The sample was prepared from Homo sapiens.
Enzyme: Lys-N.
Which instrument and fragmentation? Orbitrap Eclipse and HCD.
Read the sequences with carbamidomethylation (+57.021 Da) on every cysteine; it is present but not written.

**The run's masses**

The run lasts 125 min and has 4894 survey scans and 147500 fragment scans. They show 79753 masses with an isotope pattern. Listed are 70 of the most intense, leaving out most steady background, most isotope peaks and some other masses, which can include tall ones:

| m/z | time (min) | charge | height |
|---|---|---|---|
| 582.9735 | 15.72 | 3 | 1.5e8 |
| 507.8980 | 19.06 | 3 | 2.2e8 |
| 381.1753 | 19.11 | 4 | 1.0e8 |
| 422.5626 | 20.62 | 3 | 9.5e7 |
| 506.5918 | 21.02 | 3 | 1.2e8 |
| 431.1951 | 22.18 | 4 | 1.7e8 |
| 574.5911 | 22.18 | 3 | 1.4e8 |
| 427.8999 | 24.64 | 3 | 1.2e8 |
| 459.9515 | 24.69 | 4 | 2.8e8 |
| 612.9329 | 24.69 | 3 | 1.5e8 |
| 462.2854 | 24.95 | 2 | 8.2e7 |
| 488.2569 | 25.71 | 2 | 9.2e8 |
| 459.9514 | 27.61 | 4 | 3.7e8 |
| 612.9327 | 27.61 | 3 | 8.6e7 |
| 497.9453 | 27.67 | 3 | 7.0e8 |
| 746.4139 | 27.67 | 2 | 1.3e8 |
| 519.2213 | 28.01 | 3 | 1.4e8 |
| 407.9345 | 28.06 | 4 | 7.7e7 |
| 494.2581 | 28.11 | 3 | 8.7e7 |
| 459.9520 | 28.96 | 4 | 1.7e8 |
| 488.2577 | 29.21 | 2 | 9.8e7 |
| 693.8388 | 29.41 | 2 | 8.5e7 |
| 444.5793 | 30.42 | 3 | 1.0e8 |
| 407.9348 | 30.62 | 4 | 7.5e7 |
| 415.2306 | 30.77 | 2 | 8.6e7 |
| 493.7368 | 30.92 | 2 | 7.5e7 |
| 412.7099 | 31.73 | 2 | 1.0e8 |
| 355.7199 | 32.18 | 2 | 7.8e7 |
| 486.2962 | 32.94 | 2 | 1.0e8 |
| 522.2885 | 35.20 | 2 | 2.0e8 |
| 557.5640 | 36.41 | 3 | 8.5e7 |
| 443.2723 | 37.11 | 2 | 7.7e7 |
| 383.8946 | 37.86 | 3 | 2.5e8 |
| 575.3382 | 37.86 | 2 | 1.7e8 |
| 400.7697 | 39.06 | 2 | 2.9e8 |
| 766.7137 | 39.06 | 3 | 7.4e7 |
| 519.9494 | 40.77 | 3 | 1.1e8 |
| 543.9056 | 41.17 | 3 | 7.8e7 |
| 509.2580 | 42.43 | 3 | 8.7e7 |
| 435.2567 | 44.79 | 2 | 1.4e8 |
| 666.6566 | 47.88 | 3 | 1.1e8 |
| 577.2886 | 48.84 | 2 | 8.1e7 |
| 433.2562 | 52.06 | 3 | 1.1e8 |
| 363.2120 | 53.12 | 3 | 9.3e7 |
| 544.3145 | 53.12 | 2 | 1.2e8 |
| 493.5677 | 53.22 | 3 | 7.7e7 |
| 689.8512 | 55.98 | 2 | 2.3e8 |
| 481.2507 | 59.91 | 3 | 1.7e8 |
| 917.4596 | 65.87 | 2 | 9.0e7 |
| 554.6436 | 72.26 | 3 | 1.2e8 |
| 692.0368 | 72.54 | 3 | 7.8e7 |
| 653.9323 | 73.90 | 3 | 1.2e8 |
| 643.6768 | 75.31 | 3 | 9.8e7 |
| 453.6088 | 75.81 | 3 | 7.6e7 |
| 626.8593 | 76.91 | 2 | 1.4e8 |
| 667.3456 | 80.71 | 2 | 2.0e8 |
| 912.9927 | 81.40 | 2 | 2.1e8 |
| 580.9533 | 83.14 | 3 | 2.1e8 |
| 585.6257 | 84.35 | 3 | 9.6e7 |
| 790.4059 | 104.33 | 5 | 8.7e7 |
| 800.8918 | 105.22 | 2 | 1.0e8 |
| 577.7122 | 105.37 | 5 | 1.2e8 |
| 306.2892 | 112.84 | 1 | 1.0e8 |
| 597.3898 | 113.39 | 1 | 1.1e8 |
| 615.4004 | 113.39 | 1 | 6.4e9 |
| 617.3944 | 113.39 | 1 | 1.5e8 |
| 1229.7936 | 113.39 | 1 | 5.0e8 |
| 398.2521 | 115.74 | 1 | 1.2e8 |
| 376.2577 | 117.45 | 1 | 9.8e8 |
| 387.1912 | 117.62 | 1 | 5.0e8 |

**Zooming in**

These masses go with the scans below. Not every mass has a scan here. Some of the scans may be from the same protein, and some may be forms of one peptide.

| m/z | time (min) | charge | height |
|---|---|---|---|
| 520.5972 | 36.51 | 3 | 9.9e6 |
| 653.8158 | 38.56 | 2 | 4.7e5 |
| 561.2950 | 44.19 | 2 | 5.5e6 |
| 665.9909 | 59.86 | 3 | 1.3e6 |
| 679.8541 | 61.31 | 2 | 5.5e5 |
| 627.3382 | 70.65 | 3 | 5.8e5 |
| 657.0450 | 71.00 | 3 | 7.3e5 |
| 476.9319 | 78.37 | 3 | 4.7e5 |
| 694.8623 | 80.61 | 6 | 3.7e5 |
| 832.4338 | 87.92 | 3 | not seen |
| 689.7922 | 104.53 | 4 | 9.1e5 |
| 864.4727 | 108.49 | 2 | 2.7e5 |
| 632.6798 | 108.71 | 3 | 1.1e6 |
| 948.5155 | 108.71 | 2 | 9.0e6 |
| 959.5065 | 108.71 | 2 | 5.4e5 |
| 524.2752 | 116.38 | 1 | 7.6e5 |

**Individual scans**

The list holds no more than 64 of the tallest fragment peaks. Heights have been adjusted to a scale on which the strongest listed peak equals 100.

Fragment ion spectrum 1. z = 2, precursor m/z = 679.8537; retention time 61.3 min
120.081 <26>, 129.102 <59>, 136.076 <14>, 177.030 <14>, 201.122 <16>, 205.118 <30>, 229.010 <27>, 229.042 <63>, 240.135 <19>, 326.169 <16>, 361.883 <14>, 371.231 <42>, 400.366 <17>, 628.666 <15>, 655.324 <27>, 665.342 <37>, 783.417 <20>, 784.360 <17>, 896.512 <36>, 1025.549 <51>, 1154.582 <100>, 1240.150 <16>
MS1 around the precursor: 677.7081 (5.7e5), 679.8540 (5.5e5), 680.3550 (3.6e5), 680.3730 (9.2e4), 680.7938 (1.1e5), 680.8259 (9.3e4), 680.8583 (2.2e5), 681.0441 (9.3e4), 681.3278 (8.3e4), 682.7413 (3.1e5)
Ranked matches:
- KEIPVESIEEVS 0.90
Source protein: Protein O-GlcNAcase (OGA, O60502)
Peak assignments: 201.122 = int(SI), 205.118 = y2, 240.135 = b2-H2O, 326.169 = int(PVE), 371.231 = b3, 655.324 = int(PVESIE), 783.417 = b7, 896.512 = b8, 1025.549 = b9, 1154.582 = b10

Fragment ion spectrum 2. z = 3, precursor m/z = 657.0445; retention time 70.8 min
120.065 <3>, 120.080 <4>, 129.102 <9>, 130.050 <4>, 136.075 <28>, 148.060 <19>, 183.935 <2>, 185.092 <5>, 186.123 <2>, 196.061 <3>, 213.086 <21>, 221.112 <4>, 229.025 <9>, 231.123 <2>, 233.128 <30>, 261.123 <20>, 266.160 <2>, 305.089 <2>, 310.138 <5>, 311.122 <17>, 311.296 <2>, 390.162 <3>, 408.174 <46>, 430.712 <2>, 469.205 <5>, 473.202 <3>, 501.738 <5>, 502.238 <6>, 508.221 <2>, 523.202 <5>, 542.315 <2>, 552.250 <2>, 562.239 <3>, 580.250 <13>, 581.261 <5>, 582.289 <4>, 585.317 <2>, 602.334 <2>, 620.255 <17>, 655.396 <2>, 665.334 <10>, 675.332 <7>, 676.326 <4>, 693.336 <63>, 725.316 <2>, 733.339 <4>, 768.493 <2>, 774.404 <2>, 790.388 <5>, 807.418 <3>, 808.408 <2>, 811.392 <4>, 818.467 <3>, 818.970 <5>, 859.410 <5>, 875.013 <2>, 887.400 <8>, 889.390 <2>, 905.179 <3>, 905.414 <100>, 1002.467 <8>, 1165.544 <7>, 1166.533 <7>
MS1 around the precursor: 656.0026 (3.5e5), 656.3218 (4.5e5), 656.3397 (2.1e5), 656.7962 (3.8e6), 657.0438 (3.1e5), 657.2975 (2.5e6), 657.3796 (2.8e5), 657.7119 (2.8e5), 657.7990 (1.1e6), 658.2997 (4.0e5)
Ranked matches:
- KHIYLLPSGRINVSGLTT 0.90
Source protein: Aspartate aminotransferase, cytoplasmic (GOT1, P17174)
Peak assignments: 120.065 = y1, 136.075 = Y immonium, 221.112 = y2, 266.160 = b2, 542.315 = b4, 655.396 = b5, 818.467 = b15^2, 818.970 = b15^2 iso1, 875.013 = b16^2

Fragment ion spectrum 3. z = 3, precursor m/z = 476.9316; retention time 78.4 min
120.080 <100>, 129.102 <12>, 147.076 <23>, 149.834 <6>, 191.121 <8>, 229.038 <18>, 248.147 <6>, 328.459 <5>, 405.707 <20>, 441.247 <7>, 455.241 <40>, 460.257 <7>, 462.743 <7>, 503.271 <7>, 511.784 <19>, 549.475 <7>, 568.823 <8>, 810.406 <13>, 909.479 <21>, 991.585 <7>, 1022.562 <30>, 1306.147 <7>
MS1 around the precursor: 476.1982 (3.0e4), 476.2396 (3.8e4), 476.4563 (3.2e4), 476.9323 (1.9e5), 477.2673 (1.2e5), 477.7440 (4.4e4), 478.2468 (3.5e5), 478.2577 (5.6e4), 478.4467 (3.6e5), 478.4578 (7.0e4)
Ranked matches:
- KSHTDQLVLIFAG 0.90
Source protein: Ubiquilin-1 (UBQLN1, Q9UMX0)
Peak assignments: 120.080 = F immonium, 147.076 = y2, 405.707 = b7^2, 455.241 = b8^2, 503.271 = b9-NH3^2, 511.784 = b9^2, 810.406 = b7, 909.479 = b8, 1022.562 = b9

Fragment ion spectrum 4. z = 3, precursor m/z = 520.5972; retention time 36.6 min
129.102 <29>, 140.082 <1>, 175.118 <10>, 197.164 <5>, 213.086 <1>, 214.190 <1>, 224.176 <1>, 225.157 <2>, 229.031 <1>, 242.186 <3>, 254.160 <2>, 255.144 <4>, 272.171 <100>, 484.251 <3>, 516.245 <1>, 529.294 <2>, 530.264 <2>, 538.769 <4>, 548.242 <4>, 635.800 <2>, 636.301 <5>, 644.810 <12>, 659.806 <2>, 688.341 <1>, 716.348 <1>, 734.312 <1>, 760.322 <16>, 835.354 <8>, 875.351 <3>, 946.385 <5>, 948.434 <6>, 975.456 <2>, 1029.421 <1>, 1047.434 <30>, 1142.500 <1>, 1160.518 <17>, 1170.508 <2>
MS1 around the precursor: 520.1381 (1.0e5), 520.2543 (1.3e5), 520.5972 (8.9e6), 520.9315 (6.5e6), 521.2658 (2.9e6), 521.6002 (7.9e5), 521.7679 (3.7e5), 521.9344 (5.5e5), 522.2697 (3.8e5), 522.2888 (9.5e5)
Ranked matches:
- KLTADFREDPDPR 0.99
Source protein: Aspartate aminotransferase, cytoplasmic (GOT1, P17174)
Peak assignments: 175.118 = y1, 213.086 = int(DP), 214.190 = a2, 224.176 = b2-H2O, 225.157 = b2-NH3, 242.186 = b2, 254.160 = y2-H2O, 255.144 = y2-NH3, 272.171 = y2, 484.251 = y4, 516.245 = y8^2, 529.294 = b5, 530.264 = b9-NH3^2, 538.769 = b9^2, 548.242 = int(DFRE), 635.800 = b11-H2O^2, 636.301 = b11-NH3^2, 644.810 = b11^2, 659.806 = y11^2, 716.348 = y12^2

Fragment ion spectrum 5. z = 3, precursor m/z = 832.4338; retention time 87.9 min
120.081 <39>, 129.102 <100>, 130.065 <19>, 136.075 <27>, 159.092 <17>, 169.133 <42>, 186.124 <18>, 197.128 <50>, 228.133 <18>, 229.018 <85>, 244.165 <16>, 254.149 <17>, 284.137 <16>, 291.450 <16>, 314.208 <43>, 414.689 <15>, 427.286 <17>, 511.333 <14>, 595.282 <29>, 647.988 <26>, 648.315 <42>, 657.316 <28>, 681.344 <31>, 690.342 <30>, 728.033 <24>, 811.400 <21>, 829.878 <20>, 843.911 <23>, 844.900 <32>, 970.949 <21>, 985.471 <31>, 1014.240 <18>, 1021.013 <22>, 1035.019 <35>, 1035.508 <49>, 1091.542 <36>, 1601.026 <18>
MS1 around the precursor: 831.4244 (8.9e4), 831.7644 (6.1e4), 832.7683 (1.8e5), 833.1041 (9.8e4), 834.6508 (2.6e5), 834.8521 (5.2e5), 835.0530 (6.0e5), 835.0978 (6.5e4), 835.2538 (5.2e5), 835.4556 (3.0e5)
Ranked matches:
- KVNLGVGAYRTDDCHPWVLPVV 0.60
Source protein: Aspartate aminotransferase, cytoplasmic (GOT1, P17174), if the peptide is right
Peak assignments: 136.075 = Y immonium, 159.092 = W immonium, 228.133 = int(VGA), 314.208 = y3, 427.286 = y4, 843.911 = b15^2, 985.471 = b17^2, 1021.013 = y18^2, 1035.019 = b18^2, 1091.542 = b19^2

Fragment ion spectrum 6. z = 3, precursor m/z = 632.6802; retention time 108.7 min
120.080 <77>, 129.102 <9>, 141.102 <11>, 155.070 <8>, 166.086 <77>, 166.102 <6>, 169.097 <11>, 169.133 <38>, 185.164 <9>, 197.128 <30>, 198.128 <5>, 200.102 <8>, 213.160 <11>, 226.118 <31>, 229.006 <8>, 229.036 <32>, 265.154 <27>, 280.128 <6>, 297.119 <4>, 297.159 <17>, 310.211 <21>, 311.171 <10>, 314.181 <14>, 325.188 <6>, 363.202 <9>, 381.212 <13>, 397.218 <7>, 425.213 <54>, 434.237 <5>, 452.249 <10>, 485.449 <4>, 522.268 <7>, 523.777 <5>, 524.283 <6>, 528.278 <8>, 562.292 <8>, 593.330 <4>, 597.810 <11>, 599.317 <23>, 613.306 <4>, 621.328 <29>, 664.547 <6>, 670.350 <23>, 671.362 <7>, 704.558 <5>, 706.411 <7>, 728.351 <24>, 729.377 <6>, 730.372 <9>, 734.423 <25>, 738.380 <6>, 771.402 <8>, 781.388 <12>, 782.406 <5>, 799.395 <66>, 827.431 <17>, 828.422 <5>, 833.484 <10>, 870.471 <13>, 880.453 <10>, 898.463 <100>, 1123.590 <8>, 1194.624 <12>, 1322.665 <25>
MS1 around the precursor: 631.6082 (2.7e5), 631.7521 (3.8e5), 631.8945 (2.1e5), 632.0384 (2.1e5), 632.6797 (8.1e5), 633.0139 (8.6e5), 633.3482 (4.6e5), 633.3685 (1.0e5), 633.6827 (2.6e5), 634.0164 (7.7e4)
Ranked matches:
- APPSVFAEVPQAQPVLVF 0.99
Source protein: Aspartate aminotransferase, cytoplasmic (GOT1, P17174)
Peak assignments: 120.080 = F immonium, 141.102 = a2, 166.086 = y1, 169.097 = b2, 169.133 = int(VP-CO), 185.164 = int(VL-CO), 197.128 = int(VP), 198.128 = int(VP) iso1, 200.102 = int(QA), 213.160 = int(VL), 226.118 = int(PQ), 265.154 = y2, 310.211 = int(PVL), 325.188 = int(VPQ), 381.212 = int(PPSV), 425.213 = int(PQAQ), 434.237 = b5-H2O, 452.249 = b5, 522.268 = int(PQAQP), 528.278 = int(PPSVF), 599.317 = b6, 670.350 = b7, 771.402 = a8, 781.388 = b8-H2O, 799.395 = b8, 870.471 = a9, 880.453 = b9-H2O, 898.463 = b9, 1322.665 = b13

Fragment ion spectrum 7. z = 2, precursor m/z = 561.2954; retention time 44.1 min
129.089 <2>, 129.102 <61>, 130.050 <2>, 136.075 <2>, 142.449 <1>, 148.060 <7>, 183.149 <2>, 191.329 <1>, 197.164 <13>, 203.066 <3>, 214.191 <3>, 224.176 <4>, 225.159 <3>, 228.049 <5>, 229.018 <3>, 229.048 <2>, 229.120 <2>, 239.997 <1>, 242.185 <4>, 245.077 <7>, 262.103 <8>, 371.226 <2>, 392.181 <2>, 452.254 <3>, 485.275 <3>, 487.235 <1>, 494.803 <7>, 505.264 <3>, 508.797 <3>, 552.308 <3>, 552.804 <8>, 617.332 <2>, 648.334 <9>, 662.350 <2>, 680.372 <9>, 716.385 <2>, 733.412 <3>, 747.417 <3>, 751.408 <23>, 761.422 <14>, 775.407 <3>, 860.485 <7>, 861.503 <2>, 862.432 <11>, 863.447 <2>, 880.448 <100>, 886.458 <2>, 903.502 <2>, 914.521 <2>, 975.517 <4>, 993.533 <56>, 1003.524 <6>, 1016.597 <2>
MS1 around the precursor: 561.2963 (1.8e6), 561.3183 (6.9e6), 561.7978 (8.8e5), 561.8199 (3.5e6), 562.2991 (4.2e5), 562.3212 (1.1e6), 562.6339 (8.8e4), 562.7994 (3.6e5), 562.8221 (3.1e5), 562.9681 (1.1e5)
Ranked matches:
- KQVEYLVNE 0.60
- KLENYIVEN 0.30
More than one sequence is compatible with the scan.
Source protein: Aspartate aminotransferase, cytoplasmic (GOT1, P17174), if the peptide is right
Peak assignments (first sequence): 130.050 = y1-H2O, 136.075 = Y immonium, 148.060 = y1, 245.077 = y2-NH3, 262.103 = y2, 485.275 = b4, 648.334 = b5, 761.422 = b6, 860.485 = b7
Likely interfering peptide: KIEAFRASLS [z=2] - 242.185 = b2, 371.226 = b3, 680.372 = y6, 751.408 = y7, 880.448 = y8, 903.502 = b8, 993.533 = y9

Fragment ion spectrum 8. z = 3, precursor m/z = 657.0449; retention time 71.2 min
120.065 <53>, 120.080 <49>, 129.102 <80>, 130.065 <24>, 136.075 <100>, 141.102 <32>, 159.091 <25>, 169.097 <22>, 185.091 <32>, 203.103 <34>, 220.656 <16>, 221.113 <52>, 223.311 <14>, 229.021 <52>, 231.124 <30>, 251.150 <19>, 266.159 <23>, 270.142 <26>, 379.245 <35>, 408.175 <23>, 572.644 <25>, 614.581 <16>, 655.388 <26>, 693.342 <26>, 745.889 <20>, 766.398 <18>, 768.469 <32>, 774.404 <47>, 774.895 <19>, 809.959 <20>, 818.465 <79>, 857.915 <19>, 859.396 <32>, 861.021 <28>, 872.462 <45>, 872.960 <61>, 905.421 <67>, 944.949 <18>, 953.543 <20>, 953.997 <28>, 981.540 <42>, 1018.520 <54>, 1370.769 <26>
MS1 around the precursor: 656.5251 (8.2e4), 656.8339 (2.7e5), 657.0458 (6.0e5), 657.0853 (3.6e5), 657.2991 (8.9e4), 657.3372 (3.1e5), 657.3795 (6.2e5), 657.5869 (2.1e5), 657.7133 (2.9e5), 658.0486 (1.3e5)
The same precursor as scan 2 and at about the same time. Shared peaks include scan 2's b2, b5, b15^2, y1 and y2.
Ranked matches:
- KHIYLLPSGRINVSGLTT 0.90
Source protein: Aspartate aminotransferase, cytoplasmic (GOT1, P17174)
Peak assignments: 120.065 = y1, 136.075 = Y immonium, 203.103 = y2-H2O, 221.113 = y2, 266.159 = b2, 379.245 = b3, 655.388 = b5, 768.469 = b6, 809.959 = b15-NH3^2, 818.465 = b15^2

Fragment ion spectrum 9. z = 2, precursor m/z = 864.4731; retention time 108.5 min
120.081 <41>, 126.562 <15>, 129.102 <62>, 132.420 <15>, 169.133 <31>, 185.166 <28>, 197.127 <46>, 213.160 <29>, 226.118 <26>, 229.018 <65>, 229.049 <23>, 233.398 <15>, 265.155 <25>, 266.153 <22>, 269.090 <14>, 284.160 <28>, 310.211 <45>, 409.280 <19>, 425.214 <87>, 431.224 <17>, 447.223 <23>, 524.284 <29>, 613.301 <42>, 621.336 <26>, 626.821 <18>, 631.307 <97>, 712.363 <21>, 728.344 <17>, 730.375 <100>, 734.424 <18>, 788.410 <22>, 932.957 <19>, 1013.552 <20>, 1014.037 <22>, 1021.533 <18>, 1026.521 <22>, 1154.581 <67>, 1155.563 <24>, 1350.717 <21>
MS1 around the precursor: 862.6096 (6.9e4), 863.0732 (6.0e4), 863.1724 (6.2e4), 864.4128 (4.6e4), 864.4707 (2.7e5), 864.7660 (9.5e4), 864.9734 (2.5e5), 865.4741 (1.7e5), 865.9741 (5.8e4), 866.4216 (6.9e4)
Relative to scan 6, the neutral mass is about 168.09 Da lighter. The peaks in common include that scan's y2. Moved by the same mass: scan 6's b5 to 284.160 (b3 here), b6 to 431.224 (b4 here), b8 to 631.307 (b6 here), b9 to 730.375 (b7 here), b13 to 1154.581 (b11 here).
Ranked matches:
- PSVFAEVPQAQPVLVF 0.99
Source protein: Aspartate aminotransferase, cytoplasmic (GOT1, P17174)
Peak assignments: 120.081 = F immonium, 265.155 = y2, 284.160 = b3, 310.211 = int(PVL), 409.280 = int(PVLV), 425.214 = int(PQAQ), 431.224 = b4, 447.223 = int(VFAE), 613.301 = b6-H2O, 621.336 = int(PQAQPV), 631.307 = b6, 712.363 = b7-H2O, 730.375 = b7, 1026.521 = b10, 1154.581 = b11

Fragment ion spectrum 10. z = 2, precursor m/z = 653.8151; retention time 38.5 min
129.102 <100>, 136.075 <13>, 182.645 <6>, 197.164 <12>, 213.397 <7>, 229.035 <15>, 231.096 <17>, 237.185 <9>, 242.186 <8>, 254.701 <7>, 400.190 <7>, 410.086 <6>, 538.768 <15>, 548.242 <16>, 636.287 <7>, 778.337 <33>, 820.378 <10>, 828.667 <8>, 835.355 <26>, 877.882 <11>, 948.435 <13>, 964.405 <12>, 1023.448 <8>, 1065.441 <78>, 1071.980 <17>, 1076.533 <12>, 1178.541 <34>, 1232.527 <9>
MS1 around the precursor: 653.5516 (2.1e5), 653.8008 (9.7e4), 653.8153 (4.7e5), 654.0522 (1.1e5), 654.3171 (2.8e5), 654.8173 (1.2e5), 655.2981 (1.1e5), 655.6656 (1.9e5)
Relative to scan 4, this peptide measures about 253.15 Da lighter. Shared peaks include scan 4's b2 and b9^2. Moved by the same mass: scan 4's y4 to 231.096 (y2 here).
Ranked matches:
- KLTADFREDPD 0.99
Source protein: Aspartate aminotransferase, cytoplasmic (GOT1, P17174)
Peak assignments: 231.096 = y2, 242.186 = b2, 538.768 = b9^2, 548.242 = int(DFRE), 778.337 = y6, 964.405 = y8, 1065.441 = y9, 1076.533 = b9, 1178.541 = y10

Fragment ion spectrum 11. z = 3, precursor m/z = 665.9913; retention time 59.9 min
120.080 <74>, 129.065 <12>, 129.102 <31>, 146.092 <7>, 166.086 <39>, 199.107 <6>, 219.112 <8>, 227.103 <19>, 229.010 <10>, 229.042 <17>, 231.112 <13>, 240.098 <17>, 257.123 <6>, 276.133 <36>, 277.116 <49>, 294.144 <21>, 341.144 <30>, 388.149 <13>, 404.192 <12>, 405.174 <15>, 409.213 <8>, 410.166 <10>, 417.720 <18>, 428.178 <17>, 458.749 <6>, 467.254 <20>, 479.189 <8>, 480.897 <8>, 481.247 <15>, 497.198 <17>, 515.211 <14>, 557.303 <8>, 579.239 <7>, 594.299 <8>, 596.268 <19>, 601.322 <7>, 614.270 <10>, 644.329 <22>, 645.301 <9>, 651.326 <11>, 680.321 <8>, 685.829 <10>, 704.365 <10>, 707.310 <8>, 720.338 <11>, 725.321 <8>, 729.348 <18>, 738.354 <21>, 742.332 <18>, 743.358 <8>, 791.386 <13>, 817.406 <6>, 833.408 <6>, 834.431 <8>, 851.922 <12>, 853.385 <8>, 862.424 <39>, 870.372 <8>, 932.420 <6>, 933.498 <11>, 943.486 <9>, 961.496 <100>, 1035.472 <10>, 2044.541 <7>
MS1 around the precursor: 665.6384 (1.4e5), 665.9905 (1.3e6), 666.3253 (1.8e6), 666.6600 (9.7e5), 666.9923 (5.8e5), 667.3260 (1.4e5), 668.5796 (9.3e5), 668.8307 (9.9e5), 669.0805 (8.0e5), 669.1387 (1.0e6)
Ranked matches:
- KEKEEFAVPENSSVQQF 0.99
Source protein: Ubiquilin-1 (UBQLN1, Q9UMX0) (or a close relative)
Peak assignments: 120.080 = F immonium, 166.086 = y1, 199.107 = int(PE-CO), 219.112 = int(FA), 227.103 = int(PE), 257.123 = int(QQ), 276.133 = y2-H2O, 277.116 = y2-NH3, 294.144 = y2, 341.144 = int(PEN), 404.192 = y3-H2O, 405.174 = y3-NH3, 428.178 = int(PENS), 481.247 = b8^2, 515.211 = int(PENSS), 594.299 = b10^2, 644.329 = b5, 651.326 = b11^2, 685.829 = b12-H2O^2, 729.348 = b13-H2O^2, 738.354 = b13^2, 791.386 = b6, 834.431 = a7, 851.922 = b15^2, 862.424 = b7, 933.498 = a8, 943.486 = b8-H2O, 961.496 = b8, 1035.472 = y9

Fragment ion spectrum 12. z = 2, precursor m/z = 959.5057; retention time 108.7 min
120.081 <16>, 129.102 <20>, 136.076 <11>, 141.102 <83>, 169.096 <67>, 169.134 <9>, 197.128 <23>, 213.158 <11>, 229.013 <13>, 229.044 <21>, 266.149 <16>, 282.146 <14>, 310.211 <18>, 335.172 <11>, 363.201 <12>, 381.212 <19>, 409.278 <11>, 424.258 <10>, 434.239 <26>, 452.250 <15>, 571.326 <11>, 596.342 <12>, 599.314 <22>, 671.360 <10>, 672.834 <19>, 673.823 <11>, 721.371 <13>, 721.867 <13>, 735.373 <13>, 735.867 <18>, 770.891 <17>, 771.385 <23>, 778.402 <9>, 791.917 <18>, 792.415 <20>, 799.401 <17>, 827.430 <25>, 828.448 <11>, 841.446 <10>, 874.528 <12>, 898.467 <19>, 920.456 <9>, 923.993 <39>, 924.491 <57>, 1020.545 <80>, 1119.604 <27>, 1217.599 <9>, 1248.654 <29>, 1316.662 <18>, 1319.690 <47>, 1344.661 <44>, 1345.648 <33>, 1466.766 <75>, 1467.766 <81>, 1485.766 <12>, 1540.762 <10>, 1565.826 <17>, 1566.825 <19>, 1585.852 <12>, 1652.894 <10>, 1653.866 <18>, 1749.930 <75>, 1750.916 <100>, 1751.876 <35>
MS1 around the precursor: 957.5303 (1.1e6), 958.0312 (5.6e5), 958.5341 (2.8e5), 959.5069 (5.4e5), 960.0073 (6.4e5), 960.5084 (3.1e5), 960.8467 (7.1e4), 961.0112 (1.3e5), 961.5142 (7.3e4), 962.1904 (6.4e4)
Ranked matches: no peptide assigned

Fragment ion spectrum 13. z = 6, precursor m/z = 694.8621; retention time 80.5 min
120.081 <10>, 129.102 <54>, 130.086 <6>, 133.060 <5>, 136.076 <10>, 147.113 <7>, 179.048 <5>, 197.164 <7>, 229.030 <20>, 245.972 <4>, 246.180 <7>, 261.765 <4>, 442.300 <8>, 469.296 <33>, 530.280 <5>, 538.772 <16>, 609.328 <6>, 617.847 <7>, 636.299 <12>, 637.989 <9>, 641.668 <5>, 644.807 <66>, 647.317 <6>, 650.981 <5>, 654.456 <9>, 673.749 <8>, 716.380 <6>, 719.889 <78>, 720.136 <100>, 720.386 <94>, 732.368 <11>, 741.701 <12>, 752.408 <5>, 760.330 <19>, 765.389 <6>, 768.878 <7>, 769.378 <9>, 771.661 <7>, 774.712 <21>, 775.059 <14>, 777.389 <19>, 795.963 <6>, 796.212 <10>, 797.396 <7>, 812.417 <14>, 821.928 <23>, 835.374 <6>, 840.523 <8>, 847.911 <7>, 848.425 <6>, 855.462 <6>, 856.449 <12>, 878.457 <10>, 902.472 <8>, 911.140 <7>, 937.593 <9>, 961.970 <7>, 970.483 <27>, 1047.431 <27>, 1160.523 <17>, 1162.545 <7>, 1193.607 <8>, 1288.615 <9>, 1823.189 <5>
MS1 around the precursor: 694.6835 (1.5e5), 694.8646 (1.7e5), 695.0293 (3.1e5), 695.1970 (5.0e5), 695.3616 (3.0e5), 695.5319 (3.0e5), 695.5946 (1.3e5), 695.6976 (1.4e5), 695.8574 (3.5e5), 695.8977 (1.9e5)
Ranked matches:
- KLTADFREDPDPRKVNLGVGAYRTDDCHPWVLPVVK 0.90
Source protein: Aspartate aminotransferase, cytoplasmic (GOT1, P17174)
Peak assignments: 120.081 = F immonium, 129.102 = y1-H2O, 130.086 = y1-NH3, 136.076 = Y immonium, 147.113 = y1, 246.180 = y2, 442.300 = y4, 469.296 = y8^2, 538.772 = b9^2, 609.328 = y10-NH3^2, 617.847 = y10^2, 636.299 = b11-NH3^2, 644.807 = b11^2, 654.456 = y6, 840.523 = y7, 937.593 = y8, 1288.615 = b11

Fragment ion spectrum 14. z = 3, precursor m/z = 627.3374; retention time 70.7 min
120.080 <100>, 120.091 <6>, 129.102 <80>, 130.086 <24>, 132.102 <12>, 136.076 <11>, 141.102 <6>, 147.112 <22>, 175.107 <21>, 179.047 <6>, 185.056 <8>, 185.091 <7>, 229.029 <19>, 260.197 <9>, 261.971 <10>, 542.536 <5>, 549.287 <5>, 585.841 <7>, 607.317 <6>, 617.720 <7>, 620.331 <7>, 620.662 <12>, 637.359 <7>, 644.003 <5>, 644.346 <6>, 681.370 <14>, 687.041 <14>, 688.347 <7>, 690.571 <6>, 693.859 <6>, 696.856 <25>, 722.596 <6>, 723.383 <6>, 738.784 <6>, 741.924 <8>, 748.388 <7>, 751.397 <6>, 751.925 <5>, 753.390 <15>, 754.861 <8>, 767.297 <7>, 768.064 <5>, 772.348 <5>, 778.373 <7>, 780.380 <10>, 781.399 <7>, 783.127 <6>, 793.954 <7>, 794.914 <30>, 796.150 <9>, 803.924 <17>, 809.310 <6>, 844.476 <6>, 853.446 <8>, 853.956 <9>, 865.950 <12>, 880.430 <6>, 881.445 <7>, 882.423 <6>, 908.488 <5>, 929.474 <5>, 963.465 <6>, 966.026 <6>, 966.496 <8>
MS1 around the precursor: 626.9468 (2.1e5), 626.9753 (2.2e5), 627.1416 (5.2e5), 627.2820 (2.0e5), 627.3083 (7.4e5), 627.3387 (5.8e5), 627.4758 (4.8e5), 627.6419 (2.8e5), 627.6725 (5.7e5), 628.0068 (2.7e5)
Ranked matches:
- KNFGLYNERVGNLTVVG 0.90
Source protein: Aspartate aminotransferase, cytoplasmic (GOT1, P17174)
Peak assignments: 120.080 = F immonium, 136.076 = Y immonium, 175.107 = y2, 688.347 = b12-NH3^2, 696.856 = b12^2, 723.383 = b6, 753.390 = b13^2, 794.914 = b14-H2O^2, 803.924 = b14^2, 853.446 = b15^2

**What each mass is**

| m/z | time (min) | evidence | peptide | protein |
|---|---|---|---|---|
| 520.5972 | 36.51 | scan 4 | KLTADFREDPDPR | GOT1 |
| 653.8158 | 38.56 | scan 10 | KLTADFREDPD | GOT1 |
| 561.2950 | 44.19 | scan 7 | KQVEYLVNE (uncertain) | GOT1, if the peptide is right |
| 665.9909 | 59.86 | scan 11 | KEKEEFAVPENSSVQQF | UBQLN1 (or a close relative) |
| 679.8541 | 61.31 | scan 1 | KEIPVESIEEVS | OGA |
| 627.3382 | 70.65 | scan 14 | KNFGLYNERVGNLTVVG | GOT1 |
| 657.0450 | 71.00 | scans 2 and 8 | KHIYLLPSGRINVSGLTT | GOT1 |
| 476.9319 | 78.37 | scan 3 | KSHTDQLVLIFAG | UBQLN1 |
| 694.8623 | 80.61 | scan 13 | KLTADFREDPDPRKVNLGVGAYRTDDCHPWVLPVVK | GOT1 |
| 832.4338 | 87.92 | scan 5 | KVNLGVGAYRTDDCHPWVLPVV (uncertain) | GOT1, if the peptide is right |
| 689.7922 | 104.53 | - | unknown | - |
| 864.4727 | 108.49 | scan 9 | PSVFAEVPQAQPVLVF | GOT1 |
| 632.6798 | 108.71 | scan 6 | APPSVFAEVPQAQPVLVF | GOT1 |
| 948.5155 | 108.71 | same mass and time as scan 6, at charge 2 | APPSVFAEVPQAQPVLVF | GOT1 |
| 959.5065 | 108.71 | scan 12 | unknown | - |
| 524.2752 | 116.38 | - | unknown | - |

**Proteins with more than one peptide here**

- Scans 2, 4, 6, 8, 9, 10, 13 and 14: 7 peptides of Aspartate aminotransferase, cytoplasmic (GOT1, P17174). These scans cover residues 2-55, 259-275 and 378-395 of its 413 residues. Scans 5 and 7 may belong here too.
- Scans 3 and 11: 2 peptides of Ubiquilin-1 (UBQLN1, Q9UMX0). These scans cover residues 45-61 and 70-82 of its 589 residues. 1 of the peptides could also come from a close relative.